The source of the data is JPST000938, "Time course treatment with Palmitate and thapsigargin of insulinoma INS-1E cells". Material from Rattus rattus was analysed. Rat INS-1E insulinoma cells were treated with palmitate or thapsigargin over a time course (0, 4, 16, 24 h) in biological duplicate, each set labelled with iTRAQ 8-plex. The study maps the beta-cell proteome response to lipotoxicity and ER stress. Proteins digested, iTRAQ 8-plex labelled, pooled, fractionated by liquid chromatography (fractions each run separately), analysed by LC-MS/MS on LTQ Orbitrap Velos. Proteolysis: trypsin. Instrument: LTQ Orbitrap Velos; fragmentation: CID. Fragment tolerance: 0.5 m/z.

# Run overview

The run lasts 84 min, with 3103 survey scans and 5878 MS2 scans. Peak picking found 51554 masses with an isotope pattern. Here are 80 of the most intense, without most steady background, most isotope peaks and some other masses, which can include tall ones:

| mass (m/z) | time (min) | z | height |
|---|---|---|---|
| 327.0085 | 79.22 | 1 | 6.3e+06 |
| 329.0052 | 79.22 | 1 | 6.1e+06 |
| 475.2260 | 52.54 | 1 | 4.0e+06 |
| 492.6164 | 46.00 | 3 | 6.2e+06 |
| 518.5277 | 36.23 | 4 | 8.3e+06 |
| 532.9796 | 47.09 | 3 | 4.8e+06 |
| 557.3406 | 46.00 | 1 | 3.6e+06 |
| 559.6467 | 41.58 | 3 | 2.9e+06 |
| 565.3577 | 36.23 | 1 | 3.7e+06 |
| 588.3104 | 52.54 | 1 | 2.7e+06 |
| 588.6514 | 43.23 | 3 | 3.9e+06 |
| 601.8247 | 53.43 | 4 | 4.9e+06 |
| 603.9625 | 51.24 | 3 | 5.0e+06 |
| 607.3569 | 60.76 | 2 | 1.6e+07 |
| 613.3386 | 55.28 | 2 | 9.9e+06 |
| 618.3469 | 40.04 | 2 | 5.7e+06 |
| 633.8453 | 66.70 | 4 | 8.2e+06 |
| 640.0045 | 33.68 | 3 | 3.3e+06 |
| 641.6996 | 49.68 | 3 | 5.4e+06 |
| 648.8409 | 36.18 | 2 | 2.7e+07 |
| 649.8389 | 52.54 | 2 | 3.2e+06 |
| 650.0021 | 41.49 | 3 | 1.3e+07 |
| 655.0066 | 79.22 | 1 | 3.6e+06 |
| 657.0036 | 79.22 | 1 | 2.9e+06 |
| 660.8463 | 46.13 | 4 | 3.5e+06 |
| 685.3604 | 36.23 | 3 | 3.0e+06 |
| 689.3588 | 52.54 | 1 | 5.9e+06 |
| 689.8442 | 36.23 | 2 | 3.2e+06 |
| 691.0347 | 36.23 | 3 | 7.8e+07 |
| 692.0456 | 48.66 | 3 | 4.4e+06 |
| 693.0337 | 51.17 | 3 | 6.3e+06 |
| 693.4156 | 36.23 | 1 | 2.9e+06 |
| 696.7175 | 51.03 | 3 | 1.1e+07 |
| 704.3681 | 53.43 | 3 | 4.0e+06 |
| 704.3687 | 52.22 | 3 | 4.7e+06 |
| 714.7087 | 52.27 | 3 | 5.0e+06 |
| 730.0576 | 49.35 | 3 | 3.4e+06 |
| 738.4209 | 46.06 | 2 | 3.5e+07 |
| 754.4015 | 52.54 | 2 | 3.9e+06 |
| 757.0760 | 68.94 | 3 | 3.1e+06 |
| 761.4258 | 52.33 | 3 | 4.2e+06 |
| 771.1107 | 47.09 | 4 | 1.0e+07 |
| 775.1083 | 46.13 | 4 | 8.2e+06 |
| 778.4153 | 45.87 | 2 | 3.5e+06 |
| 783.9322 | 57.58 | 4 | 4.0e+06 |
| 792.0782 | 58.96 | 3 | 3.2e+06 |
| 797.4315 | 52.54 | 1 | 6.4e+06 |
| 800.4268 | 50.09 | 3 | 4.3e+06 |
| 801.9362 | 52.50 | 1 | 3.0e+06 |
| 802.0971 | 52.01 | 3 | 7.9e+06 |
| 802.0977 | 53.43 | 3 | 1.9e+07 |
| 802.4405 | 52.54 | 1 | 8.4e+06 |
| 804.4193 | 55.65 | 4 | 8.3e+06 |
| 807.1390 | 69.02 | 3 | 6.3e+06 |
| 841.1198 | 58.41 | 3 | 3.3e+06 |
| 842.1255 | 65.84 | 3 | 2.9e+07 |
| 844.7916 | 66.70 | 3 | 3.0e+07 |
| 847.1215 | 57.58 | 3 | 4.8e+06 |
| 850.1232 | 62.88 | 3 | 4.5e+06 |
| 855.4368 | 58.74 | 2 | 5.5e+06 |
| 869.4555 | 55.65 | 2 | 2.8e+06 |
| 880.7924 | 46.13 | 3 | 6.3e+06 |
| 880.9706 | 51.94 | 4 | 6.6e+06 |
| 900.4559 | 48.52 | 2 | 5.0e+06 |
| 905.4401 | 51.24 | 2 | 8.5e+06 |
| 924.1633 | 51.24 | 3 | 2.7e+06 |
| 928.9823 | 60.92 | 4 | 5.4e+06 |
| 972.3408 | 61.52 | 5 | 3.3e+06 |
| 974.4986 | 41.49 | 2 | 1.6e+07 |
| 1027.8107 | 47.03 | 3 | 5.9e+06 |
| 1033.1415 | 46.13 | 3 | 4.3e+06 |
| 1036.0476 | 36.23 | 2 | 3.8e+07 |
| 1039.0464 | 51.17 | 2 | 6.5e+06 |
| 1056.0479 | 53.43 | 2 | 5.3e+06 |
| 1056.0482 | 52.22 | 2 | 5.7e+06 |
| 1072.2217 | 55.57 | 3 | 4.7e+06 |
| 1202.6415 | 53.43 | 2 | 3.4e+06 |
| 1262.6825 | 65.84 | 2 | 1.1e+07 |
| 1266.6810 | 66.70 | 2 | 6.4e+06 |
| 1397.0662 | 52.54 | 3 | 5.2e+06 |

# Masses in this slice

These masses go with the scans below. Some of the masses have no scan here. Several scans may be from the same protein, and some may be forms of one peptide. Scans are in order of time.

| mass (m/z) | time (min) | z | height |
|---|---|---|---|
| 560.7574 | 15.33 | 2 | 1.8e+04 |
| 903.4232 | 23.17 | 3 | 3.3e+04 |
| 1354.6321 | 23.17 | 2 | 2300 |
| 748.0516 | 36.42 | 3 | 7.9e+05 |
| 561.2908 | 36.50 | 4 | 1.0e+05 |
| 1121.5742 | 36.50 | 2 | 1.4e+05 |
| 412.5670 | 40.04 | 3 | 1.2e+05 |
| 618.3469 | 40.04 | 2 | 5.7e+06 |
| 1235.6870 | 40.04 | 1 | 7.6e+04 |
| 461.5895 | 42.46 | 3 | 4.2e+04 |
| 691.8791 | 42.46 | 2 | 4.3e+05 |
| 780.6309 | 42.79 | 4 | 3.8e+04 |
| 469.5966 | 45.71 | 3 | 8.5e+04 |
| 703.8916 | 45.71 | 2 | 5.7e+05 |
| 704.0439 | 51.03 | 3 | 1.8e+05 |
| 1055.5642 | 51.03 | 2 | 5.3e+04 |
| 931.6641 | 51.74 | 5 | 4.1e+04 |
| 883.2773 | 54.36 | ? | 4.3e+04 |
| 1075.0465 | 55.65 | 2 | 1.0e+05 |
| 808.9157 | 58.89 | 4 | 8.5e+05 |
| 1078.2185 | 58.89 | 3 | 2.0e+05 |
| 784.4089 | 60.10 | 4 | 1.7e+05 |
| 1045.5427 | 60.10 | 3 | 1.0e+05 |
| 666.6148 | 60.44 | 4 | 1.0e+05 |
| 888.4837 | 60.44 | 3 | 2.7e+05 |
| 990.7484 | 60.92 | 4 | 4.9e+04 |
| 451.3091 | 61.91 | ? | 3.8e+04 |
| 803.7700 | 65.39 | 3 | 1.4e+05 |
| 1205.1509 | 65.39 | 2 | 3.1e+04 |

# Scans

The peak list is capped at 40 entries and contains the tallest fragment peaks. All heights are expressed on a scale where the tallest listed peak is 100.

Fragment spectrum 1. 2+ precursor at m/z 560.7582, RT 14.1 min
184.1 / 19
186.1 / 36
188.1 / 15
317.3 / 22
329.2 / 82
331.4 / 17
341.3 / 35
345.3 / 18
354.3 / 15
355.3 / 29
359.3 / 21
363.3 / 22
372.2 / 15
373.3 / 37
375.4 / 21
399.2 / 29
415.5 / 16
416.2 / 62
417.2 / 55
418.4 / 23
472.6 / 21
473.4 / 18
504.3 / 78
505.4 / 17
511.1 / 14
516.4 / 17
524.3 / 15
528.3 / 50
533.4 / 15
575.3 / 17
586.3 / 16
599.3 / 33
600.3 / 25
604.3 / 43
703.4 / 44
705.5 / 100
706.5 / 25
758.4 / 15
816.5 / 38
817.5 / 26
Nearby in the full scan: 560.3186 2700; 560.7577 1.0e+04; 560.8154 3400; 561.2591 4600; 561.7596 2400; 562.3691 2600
First choice: none found

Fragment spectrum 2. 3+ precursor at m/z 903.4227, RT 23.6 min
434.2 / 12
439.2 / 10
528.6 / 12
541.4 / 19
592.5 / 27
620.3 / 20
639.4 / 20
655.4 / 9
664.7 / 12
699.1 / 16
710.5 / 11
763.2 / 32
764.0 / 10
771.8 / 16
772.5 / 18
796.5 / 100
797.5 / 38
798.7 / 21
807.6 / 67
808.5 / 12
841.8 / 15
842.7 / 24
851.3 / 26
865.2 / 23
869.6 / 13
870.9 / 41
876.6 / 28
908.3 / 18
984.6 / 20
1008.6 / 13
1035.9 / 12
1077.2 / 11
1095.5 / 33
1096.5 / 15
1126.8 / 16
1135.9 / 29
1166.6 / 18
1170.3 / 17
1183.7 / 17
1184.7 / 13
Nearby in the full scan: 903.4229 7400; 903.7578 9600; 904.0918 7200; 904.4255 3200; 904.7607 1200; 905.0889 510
First choice: [iTRAQ8plex]-EHANIDAQSGSQASNPSATVS[Phospho]PR (90%)
Ion assignments:
- 439.2: y3
- 639.4: y5
- 710.5: y6
- 1008.6: y9
- 1095.5: y10
- 1166.6: y11
- 434.2: b1
- 869.6: b5
- 984.6: b6
- 528.6: b7^2+
- 1183.7: b8
- 592.5: b8^2+
- 771.8: b12^2+
- 807.6: b13^2+
- 851.3: b14^2+
- 908.3: b15^2+
- 1135.9: b20^2+
- 541.4: y5-H3PO4
- 796.5: y8-H3PO4
- 699.1: b11-H2O^2+
- 1077.2: b19-H2O^2+
- 1126.8: b20-H2O^2+
- 1170.3: b21-H3PO4^2+
- 763.2: y15^2+ or b12-H2O^2+
- 870.9: prec-H3PO4^3+
- 1096.5: y10 13C
- 1184.7: b8 13C

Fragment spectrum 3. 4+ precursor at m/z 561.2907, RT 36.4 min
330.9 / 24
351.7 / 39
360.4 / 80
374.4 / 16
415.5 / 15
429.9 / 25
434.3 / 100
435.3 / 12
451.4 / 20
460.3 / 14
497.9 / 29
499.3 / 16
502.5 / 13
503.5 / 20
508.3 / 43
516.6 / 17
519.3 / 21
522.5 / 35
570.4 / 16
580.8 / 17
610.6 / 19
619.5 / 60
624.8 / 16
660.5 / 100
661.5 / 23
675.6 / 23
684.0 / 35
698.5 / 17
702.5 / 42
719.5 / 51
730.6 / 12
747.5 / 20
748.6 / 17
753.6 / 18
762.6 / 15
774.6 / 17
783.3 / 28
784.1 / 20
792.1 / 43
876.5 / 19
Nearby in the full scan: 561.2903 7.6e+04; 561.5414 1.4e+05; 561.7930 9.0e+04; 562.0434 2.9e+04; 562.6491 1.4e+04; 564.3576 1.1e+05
First choice: [iTRAQ8plex]-EILSEENEM[Oxidation]QPNGK[iTRAQ8plex] (99%)
Ion assignments:
- 451.4: y1
- 508.3: y2
- 719.5: y4
- 360.4: y4^2+
- 497.9: y6^2+
- 619.5: y8^2+
- 684.0: y9^2+
- 792.1: y11^2+
- 434.3: b1
- 660.5: b3
- 747.5: b4
- 876.5: b5
- 624.8: b8^2+
- 698.5: b9^2+
- 762.6: b10^2+
- 702.5: y4-NH3
- 753.6: b10-H2O^2+
- 519.3: a2
- 435.3: b1 13C
- 661.5: b3 13C

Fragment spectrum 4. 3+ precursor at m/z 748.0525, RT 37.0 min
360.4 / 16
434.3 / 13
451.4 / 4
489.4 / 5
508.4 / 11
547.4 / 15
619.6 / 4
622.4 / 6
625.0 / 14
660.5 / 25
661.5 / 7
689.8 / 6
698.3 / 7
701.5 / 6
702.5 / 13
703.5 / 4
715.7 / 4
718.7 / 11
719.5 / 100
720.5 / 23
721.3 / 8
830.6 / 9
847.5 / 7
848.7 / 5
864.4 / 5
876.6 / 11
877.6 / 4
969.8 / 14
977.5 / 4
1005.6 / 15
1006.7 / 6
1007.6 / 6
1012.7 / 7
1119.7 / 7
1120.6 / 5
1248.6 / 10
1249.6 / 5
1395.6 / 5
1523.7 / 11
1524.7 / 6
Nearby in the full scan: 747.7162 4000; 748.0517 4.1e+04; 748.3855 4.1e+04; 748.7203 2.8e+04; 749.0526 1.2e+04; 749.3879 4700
Same neutral mass as scan 3, at another charge. Recurring here: that scan's b5, b8^2+, b9^2+, y1, y2, y4, y4^2+ and y8^2+.
First choice: [iTRAQ8plex]-EILSEENEM[Oxidation]QPNGK[iTRAQ8plex] (99%)
Ion assignments:
- 451.4: y1
- 508.4: y2
- 622.4: y3
- 719.5: y4
- 360.4: y4^2+
- 847.5: y5
- 619.6: y8^2+
- 434.3: b1
- 547.4: b2
- 660.5: b3
- 876.6: b5
- 1005.6: b6
- 1119.7: b7
- 1248.6: b8
- 625.0: b8^2+
- 1395.6: b9
- 698.3: b9^2+
- 1523.7: b10
- 701.5: y4-H2O
- 702.5: y4-NH3
- 830.6: y5-NH3
- 661.5: b3 13C
- 703.5: y4-NH3 13C
- 720.5: y4 13C
- 877.6: b5 13C
- 1006.7: b6 13C
- 1120.6: b7 13C
- 1249.6: b8 13C
- 1524.7: b10 13C

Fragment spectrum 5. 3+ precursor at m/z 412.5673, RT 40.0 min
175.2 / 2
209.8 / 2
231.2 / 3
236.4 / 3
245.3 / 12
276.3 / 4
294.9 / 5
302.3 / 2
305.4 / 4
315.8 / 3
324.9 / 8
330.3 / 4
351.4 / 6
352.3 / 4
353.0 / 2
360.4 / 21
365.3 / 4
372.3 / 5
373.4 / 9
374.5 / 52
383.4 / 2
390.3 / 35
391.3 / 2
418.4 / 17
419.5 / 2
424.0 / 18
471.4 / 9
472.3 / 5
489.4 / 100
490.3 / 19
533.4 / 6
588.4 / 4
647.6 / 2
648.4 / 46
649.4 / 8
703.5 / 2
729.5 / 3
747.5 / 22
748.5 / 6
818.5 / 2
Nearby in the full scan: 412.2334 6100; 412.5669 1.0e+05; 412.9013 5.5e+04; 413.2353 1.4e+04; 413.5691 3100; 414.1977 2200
First choice: [iTRAQ8plex]-IDDVVNTR (99%)
Ion assignments:
- 175.2: y1
- 276.3: y2
- 390.3: y3
- 489.4: y4
- 245.3: y4^2+
- 588.4: y5
- 294.9: y5^2+
- 703.5: y6
- 818.5: y7
- 418.4: b1
- 533.4: b2
- 648.4: b3
- 747.5: b4
- 374.5: b4^2+
- 424.0: b5^2+
- 372.3: y3-H2O
- 471.4: y4-H2O
- 729.5: b4-H2O
- 365.3: b4-H2O^2+
- 391.3: y3 13C
- 419.5: b1 13C
- 490.3: y4 13C
- 649.4: b3 13C
- 748.5: b4 13C

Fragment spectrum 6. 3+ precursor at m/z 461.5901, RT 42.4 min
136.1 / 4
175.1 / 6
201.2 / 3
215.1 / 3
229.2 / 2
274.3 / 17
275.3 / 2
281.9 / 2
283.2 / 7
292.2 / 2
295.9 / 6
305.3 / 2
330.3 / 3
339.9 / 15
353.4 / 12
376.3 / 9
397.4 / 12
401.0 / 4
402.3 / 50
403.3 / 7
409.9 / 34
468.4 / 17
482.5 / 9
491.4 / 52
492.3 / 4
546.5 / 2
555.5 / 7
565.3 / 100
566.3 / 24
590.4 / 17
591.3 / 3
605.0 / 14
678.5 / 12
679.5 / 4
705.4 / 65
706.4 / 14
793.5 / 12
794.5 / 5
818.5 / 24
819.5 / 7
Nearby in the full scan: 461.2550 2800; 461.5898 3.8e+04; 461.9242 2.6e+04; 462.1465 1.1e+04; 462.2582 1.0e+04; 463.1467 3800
First choice: [iTRAQ8plex]-ADVDLYQVR (99%)
Ion assignments:
- 175.1: y1
- 274.3: y2
- 402.3: y3
- 565.3: y4
- 283.2: y4^2+
- 678.5: y5
- 339.9: y5^2+
- 793.5: y6
- 397.4: y6^2+
- 376.3: b1
- 590.4: b3
- 705.4: b4
- 353.4: b4^2+
- 818.5: b5
- 409.9: b5^2+
- 555.5: b7^2+
- 605.0: b8^2+
- 482.5: b6-H2O^2+
- 546.5: b7-H2O^2+
- 491.4: b2 or b6^2+
- 136.1: Y immonium
- 403.3: y3 13C
- 566.3: y4 13C
- 591.3: b3 13C
- 679.5: y5 13C
- 706.4: b4 13C
- 794.5: y6 13C
- 819.5: b5 13C

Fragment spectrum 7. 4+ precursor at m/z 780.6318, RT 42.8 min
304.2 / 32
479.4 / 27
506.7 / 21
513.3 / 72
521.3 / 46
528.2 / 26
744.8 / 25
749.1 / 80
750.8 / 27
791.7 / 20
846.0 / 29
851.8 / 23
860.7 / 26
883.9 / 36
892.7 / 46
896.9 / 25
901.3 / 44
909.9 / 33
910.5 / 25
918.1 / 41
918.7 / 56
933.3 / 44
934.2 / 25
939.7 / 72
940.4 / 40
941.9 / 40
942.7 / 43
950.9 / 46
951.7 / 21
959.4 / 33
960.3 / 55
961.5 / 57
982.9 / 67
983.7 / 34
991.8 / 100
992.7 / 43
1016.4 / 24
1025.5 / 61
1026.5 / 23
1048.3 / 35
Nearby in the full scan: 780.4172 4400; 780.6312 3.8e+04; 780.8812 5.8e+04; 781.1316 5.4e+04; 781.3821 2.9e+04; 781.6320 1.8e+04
First choice: [iTRAQ8plex]-TDM[Oxidation]DNQIVVSDYAQM[Oxidation]DRVLREER (90%)
Ion assignments:
- 304.2: y2
- 479.4: y7^2+
- 791.7: y12^2+
- 528.2: y12^3+
- 892.7: y14^2+
- 991.8: y16^2+
- 1048.3: y17^2+
- 521.3: b2
- 1025.5: b6
- 851.8: b12^2+
- 950.9: b14^2+
- 896.9: b20^3+
- 939.7: b21^3+
- 1026.5: b6 13C

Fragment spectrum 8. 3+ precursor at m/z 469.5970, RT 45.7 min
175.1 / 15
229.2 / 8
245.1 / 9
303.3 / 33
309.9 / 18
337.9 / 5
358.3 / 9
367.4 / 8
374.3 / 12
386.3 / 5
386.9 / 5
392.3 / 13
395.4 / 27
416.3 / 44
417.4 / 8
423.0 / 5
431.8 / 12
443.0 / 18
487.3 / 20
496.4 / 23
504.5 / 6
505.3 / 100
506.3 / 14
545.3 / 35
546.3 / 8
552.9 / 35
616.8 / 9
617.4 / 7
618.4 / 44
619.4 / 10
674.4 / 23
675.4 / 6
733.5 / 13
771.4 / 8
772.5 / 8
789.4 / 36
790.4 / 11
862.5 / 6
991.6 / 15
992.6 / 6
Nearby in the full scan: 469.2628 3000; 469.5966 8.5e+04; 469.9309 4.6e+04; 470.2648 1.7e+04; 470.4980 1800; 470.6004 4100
First choice: [iTRAQ8plex]-SILDEELQR (99%)
Ion assignments:
- 175.1: y1
- 303.3: y2
- 416.3: y3
- 545.3: y4
- 674.4: y5
- 337.9: y5^2+
- 789.4: y6
- 395.4: y6^2+
- 392.3: b1
- 505.3: b2
- 618.4: b3
- 309.9: b3^2+
- 733.5: b4
- 367.4: b4^2+
- 862.5: b5
- 431.8: b5^2+
- 991.6: b6
- 496.4: b6^2+
- 552.9: b7^2+
- 616.8: b8^2+
- 771.4: y6-H2O
- 386.3: y6-H2O^2+
- 443.0: y7-H2O^2+
- 358.3: b4-H2O^2+
- 423.0: b5-H2O^2+
- 487.3: b6-H2O^2+ or b2-H2O
- 417.4: y3 13C
- 506.3: b2 13C
- 546.3: y4 13C
- 619.4: b3 13C
- 675.4: y5 13C
- 790.4: y6 13C
- 992.6: b6 13C

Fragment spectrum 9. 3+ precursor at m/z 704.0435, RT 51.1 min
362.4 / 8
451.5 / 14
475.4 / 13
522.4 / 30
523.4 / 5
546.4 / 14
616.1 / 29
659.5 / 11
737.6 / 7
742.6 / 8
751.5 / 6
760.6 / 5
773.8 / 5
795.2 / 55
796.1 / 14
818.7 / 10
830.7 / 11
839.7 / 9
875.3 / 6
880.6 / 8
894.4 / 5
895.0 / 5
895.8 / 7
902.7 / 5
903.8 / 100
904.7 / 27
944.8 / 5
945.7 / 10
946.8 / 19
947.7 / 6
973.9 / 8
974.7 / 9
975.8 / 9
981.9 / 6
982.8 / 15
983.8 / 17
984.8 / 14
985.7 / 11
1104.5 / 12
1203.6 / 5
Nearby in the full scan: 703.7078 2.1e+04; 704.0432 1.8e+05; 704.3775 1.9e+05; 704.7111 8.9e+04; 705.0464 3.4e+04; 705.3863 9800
First choice: [iTRAQ8plex]-GLAITFVSDENDAK[iTRAQ8plex] and a sodium ion in place of a proton (+21.982 Da), position not fixed by the fragments (90%)
Ion assignments:
- 451.5: y1
- 522.4: y2
- 751.5: y4
- 880.6: y5
- 1104.5: y7
- 1203.6: y8
- 818.7: y12^2+
- 875.3: y13^2+
- 362.4: b1
- 475.4: b2
- 546.4: b3
- 659.5: b4
- 760.6: b5
- 616.1: b9^2+
- 737.6: b11^2+
- 795.2: b12^2+
- 830.7: b13^2+
- 742.6: b5-H2O
- 523.4: y2 13C

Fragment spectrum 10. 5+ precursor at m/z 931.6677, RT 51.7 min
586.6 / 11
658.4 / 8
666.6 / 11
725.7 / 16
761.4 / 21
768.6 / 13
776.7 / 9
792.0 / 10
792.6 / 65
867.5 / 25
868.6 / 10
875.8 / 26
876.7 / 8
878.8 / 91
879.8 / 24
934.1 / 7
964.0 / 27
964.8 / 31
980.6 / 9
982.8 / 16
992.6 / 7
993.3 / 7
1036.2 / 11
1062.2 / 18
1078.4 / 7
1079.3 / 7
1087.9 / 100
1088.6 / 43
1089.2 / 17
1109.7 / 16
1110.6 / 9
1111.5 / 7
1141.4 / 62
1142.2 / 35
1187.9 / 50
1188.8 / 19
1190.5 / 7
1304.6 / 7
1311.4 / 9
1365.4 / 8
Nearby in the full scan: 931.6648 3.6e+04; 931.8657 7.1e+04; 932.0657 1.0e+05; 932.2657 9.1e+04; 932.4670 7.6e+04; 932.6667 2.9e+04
First choice: [iTRAQ8plex]-ANYDVLESQK[iTRAQ8plex]GIGM[Oxidation]NEP[Oxidation]LVDC[Carbamidomethyl]EGYPRADVDLYQVR (20%); [iTRAQ8plex]-ANYDVLESQK[iTRAQ8plex]GIGM[Oxidation]NEPLVDC[Carbamidomethyl]EGYP[Oxidation]RADVDLYQVR (15%)
The fragments leave the site open.
Ion assignments, assuming the first:
- 1078.4: y9
- 666.6: y11^2+
- 776.7: y13^2+
- 1141.4: y19^2+
- 761.4: y19^3+
- 768.6: b4
- 867.5: b5
- 980.6: b6
- 1109.7: b7
- 964.0: b12^2+
- 992.6: b13^2+
- 1187.9: b16^2+
- 868.6: b5 13C
- 1110.6: b7 13C

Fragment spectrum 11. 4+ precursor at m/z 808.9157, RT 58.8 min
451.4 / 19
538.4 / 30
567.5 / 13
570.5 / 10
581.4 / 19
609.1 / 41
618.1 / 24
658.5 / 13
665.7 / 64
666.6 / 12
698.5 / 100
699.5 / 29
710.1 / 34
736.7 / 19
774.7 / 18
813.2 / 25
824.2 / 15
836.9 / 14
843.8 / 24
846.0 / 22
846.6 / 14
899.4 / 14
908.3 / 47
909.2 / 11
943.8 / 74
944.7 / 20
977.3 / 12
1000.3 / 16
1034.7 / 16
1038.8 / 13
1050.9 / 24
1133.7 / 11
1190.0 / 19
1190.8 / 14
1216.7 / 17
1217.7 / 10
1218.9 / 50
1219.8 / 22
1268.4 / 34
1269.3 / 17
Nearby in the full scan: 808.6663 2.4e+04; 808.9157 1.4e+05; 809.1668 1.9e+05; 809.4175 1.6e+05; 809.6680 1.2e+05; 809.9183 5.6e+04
First choice: [iTRAQ8plex]-EFPGLADVTIAEVDC[Carbamidomethyl]TAERGVC[Carbamidomethyl]SK[iTRAQ8plex] (99%)
Ion assignments:
- 451.4: y1
- 538.4: y2
- 698.5: y3
- 570.5: y7^2+
- 736.7: y10^2+
- 843.8: y12^2+
- 908.3: y13^2+
- 943.8: y14^2+
- 1000.3: y15^2+
- 1050.9: y16^2+
- 581.4: b2
- 1034.7: b7
- 1133.7: b8
- 618.1: b9^2+
- 710.1: b11^2+
- 774.7: b12^2+
- 824.2: b13^2+
- 1190.0: b19^2+
- 1218.9: b20^2+
- 1268.4: b21^2+
- 1216.7: b9-H2O
- 1038.8: b17-H2O^2+
- 699.5: y3 13C
- 1217.7: b9-H2O 13C

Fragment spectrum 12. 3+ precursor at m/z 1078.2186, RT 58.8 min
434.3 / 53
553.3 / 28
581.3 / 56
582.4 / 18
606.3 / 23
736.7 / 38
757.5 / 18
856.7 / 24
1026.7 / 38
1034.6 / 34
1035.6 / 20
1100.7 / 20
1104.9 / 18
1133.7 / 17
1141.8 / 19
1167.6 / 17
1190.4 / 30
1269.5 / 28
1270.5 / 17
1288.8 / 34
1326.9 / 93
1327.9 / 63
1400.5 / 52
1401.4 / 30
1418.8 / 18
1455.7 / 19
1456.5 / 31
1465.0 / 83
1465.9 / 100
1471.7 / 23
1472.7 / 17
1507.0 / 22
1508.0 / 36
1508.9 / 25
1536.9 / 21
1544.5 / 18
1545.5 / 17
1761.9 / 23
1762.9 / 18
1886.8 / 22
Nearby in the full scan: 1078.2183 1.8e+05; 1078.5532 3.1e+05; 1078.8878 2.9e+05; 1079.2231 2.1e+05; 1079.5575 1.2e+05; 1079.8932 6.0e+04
Same neutral mass as scan 11, in a different charge state and at about the same time. Shared peaks include scan 11's b2, b7, b8, b19^2+ and y10^2+.
First choice: [iTRAQ8plex]-EFPGLADVTIAEVDC[Carbamidomethyl]TAERGVC[Carbamidomethyl]SK[iTRAQ8plex] (90%)
Ion assignments:
- 1471.7: y10
- 736.7: y10^2+
- 1326.9: y22^2+
- 1400.5: y23^2+
- 434.3: b1
- 581.3: b2
- 1034.6: b7
- 1133.7: b8
- 1418.8: b11
- 1761.9: b14
- 1190.4: b19^2+
- 553.3: a2
- 582.4: b2 13C
- 1035.6: b7 13C
- 1472.7: y10 13C
- 1762.9: b14 13C

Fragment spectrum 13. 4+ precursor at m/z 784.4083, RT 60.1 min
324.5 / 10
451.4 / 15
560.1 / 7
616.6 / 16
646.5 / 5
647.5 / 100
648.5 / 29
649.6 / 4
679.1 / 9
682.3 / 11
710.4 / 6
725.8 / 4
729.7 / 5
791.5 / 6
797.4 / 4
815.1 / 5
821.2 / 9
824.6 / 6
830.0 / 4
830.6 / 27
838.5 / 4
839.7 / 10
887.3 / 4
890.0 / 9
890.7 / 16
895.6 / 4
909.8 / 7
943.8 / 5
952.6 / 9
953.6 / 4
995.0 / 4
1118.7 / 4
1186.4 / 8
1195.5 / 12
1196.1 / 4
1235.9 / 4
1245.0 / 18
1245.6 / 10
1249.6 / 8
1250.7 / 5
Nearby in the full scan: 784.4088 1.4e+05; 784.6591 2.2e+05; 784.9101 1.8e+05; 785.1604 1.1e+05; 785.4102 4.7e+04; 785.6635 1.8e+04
First choice: [iTRAQ8plex]-QFEENPSIISDLTGTSM[Oxidation]W[Dioxidation]VPVK[iTRAQ8plex] (35%)
Ion assignments:
- 451.4: y1
- 647.5: y3
- 324.5: y3^2+
- 679.1: y9^2+
- 887.3: y13^2+
- 943.8: y14^2+
- 838.5: b4
- 952.6: b5
- 1249.6: b8
- 682.3: b9^2+
- 839.7: b12^2+
- 890.0: b13^2+
- 1195.5: b18^2+
- 1245.0: b19^2+
- 1118.7: b7-H2O
- 830.6: b12-H2O^2+
- 1235.9: b19-H2O^2+
- 648.5: y3 13C
- 953.6: b5 13C
- 1250.7: b8 13C

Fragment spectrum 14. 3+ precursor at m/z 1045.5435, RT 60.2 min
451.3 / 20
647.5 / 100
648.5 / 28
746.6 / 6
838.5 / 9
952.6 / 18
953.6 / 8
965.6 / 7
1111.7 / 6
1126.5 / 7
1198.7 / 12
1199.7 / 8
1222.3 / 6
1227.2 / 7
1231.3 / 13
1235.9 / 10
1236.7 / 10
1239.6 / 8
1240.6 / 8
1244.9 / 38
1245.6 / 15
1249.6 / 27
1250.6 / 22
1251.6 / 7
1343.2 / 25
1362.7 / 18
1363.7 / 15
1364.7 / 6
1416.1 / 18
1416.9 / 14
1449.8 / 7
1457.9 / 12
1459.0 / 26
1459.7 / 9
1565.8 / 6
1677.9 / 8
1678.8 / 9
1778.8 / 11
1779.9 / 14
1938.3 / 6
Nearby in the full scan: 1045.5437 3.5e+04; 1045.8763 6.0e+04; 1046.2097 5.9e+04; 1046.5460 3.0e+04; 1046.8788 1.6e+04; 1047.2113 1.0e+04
First choice: [iTRAQ8plex]-QFEENPSIISDLTGTSM[Oxidation]W[Dioxidation]VPVK[iTRAQ8plex] (90%)
Ion assignments:
- 451.3: y1
- 647.5: y3
- 746.6: y4
- 1111.7: y6
- 1198.7: y7
- 1457.9: y10
- 838.5: b4
- 952.6: b5
- 1249.6: b8
- 1362.7: b9
- 1449.8: b10
- 1677.9: b12
- 1778.8: b13
- 1244.9: b19^2+
- 648.5: y3 13C
- 953.6: b5 13C
- 1199.7: y7 13C
- 1250.6: b8 13C
- 1363.7: b9 13C
- 1678.8: b12 13C
- 1779.9: b13 13C

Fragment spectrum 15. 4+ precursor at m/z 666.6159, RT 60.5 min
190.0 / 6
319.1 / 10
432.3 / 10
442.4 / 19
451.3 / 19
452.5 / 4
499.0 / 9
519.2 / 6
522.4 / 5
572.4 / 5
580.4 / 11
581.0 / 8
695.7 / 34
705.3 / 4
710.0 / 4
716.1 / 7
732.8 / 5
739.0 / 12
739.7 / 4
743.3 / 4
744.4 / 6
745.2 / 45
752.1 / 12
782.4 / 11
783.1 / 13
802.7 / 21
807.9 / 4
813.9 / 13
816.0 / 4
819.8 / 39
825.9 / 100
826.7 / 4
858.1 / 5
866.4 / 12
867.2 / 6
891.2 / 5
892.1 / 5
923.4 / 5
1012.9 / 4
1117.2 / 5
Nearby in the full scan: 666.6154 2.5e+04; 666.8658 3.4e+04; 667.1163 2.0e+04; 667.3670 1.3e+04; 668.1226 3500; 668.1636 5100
First choice: [Acetyl]-M[Oxidation]ELSDANLQTLTEYLK[iTRAQ8plex]K[iTRAQ8plex] (99%)
Ion assignments:
- 451.3: y1
- 442.4: y2^2+
- 499.0: y3^2+
- 580.4: y4^2+
- 695.7: y6^2+
- 752.1: y7^2+
- 802.7: y8^2+
- 866.4: y9^2+
- 923.4: y10^2+
- 745.2: y14^3+
- 190.0: b1
- 319.1: b2
- 432.3: b3
- 519.2: b4
- 705.3: b6
- 891.2: b15^2+
- 739.0: y14-H2O^3+
- 825.9: y16^3+ or b14-H2O^2+
- 452.5: y1 13C

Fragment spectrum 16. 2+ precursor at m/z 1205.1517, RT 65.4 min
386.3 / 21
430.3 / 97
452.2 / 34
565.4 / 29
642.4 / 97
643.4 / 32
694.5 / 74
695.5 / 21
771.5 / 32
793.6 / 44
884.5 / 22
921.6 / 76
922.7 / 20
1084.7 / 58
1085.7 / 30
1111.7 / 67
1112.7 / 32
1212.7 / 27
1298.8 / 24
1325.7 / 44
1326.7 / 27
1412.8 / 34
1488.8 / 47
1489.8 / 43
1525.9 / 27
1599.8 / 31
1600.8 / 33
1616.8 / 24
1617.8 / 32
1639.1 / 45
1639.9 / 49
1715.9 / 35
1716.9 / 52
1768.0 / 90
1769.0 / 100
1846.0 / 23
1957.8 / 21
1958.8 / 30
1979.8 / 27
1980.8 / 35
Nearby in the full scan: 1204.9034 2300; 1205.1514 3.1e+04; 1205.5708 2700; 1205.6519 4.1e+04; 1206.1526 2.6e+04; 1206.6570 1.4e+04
First choice: [iTRAQ8plex]-FLEVQYLTGGLIEPDTPGR (99%)
Ion assignments:
- 430.3: y4
- 642.4: y6
- 771.5: y7
- 884.5: y8
- 1111.7: y11
- 1212.7: y12
- 1325.7: y13
- 1488.8: y14
- 1616.8: y15
- 1715.9: y16
- 452.2: b1
- 565.4: b2
- 694.5: b3
- 793.6: b4
- 921.6: b5
- 1084.7: b6
- 1298.8: b8
- 1412.8: b10
- 1525.9: b11
- 1639.1: b12
- 1768.0: b13
- 643.4: y6 13C
- 695.5: b3 13C
- 922.7: b5 13C
- 1085.7: b6 13C
- 1112.7: y11 13C
- 1326.7: y13 13C
- 1489.8: y14 13C
- 1639.9: b12 13C
- 1769.0: b13 13C

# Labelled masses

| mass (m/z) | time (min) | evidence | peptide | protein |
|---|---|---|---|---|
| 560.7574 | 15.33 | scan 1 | unlabelled | - |
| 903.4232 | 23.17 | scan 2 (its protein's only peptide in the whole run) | [iTRAQ8plex]-EHANIDAQSGSQASNPSATVS[Phospho]PR | Sirt2 (rests on one peptide) |
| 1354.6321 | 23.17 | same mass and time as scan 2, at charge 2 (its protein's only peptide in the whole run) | [iTRAQ8plex]-EHANIDAQSGSQASNPSATVS[Phospho]PR | Sirt2 (rests on one peptide) |
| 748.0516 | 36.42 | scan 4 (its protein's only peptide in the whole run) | [iTRAQ8plex]-EILSEENEM[Oxidation]QPNGK[iTRAQ8plex] | Acsl4 (rests on one peptide) |
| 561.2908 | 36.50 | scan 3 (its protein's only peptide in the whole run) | [iTRAQ8plex]-EILSEENEM[Oxidation]QPNGK[iTRAQ8plex] | Acsl4 (rests on one peptide) |
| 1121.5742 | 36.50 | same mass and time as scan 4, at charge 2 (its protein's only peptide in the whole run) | [iTRAQ8plex]-EILSEENEM[Oxidation]QPNGK[iTRAQ8plex] | Acsl4 (rests on one peptide) |
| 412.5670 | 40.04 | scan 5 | [iTRAQ8plex]-IDDVVNTR | Cct4 |
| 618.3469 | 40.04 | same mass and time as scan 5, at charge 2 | [iTRAQ8plex]-IDDVVNTR | Cct4 |
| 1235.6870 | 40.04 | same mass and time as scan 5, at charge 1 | [iTRAQ8plex]-IDDVVNTR | Cct4 |
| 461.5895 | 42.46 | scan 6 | [iTRAQ8plex]-ADVDLYQVR | Psmd9 |
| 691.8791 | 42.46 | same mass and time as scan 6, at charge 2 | [iTRAQ8plex]-ADVDLYQVR | Psmd9 |
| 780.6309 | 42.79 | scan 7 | [iTRAQ8plex]-TDM[Oxidation]DNQIVVSDYAQM[Oxidation]DRVLREER | Cct4 |
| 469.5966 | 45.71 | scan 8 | [iTRAQ8plex]-SILDEELQR | Plec |
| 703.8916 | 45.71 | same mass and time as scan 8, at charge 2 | [iTRAQ8plex]-SILDEELQR | Plec |
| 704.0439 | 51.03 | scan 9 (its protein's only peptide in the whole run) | [iTRAQ8plex]-GLAITFVSDENDAK[iTRAQ8plex] with a sodium ion in place of a proton (+21.982 Da); the site is not settled | Ddx39b (rests on one peptide) |
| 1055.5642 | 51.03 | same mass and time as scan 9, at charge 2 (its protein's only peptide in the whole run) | [iTRAQ8plex]-GLAITFVSDENDAK[iTRAQ8plex] and a sodium ion in place of a proton (+21.982 Da), position not fixed by the fragments | Ddx39b (rests on one peptide) |
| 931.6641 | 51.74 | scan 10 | [iTRAQ8plex]-ANYDVLESQK[iTRAQ8plex]GIGM[Oxidation]NEP[Oxidation]LVDC[Carbamidomethyl]EGYPRADVDLYQVR (only a guess) | Psmd9, if the peptide is right |
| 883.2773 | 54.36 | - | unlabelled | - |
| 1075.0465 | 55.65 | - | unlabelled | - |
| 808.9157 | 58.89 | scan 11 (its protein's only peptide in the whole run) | [iTRAQ8plex]-EFPGLADVTIAEVDC[Carbamidomethyl]TAERGVC[Carbamidomethyl]SK[iTRAQ8plex] | Txndc5 (rests on one peptide) |
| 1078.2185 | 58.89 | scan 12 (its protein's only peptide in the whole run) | [iTRAQ8plex]-EFPGLADVTIAEVDC[Carbamidomethyl]TAERGVC[Carbamidomethyl]SK[iTRAQ8plex] | Txndc5 (rests on one peptide) |
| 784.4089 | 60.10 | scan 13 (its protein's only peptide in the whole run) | [iTRAQ8plex]-QFEENPSIISDLTGTSM[Oxidation]W[Dioxidation]VPVK[iTRAQ8plex] (only a guess) | Pgap1, if the peptide is right (rests on one peptide) |
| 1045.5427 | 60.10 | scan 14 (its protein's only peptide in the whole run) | [iTRAQ8plex]-QFEENPSIISDLTGTSM[Oxidation]W[Dioxidation]VPVK[iTRAQ8plex] | Pgap1 (rests on one peptide) |
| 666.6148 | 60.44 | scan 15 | [Acetyl]-M[Oxidation]ELSDANLQTLTEYLK[iTRAQ8plex]K[iTRAQ8plex] | Cse1l |
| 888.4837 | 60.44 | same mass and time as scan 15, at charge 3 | [Acetyl]-M[Oxidation]ELSDANLQTLTEYLK[iTRAQ8plex]K[iTRAQ8plex] | Cse1l |
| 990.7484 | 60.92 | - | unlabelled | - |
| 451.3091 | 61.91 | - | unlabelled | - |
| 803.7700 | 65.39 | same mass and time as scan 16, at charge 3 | [iTRAQ8plex]-FLEVQYLTGGLIEPDTPGR | Plec |
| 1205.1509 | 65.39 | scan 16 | [iTRAQ8plex]-FLEVQYLTGGLIEPDTPGR | Plec |

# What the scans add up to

- Scans 5 and 7: 2 peptides of T-complex protein 1 subunit delta (Cct4, Q7TPB1, Rattus norvegicus). These scans cover residues 258-280 and 532-539 of its 539 residues.
- Scans 8 and 16: 2 peptides of Plectin (Plec, P30427, Rattus norvegicus). These scans cover residues 2343-2351 and 4527-4545 of its 4687 residues.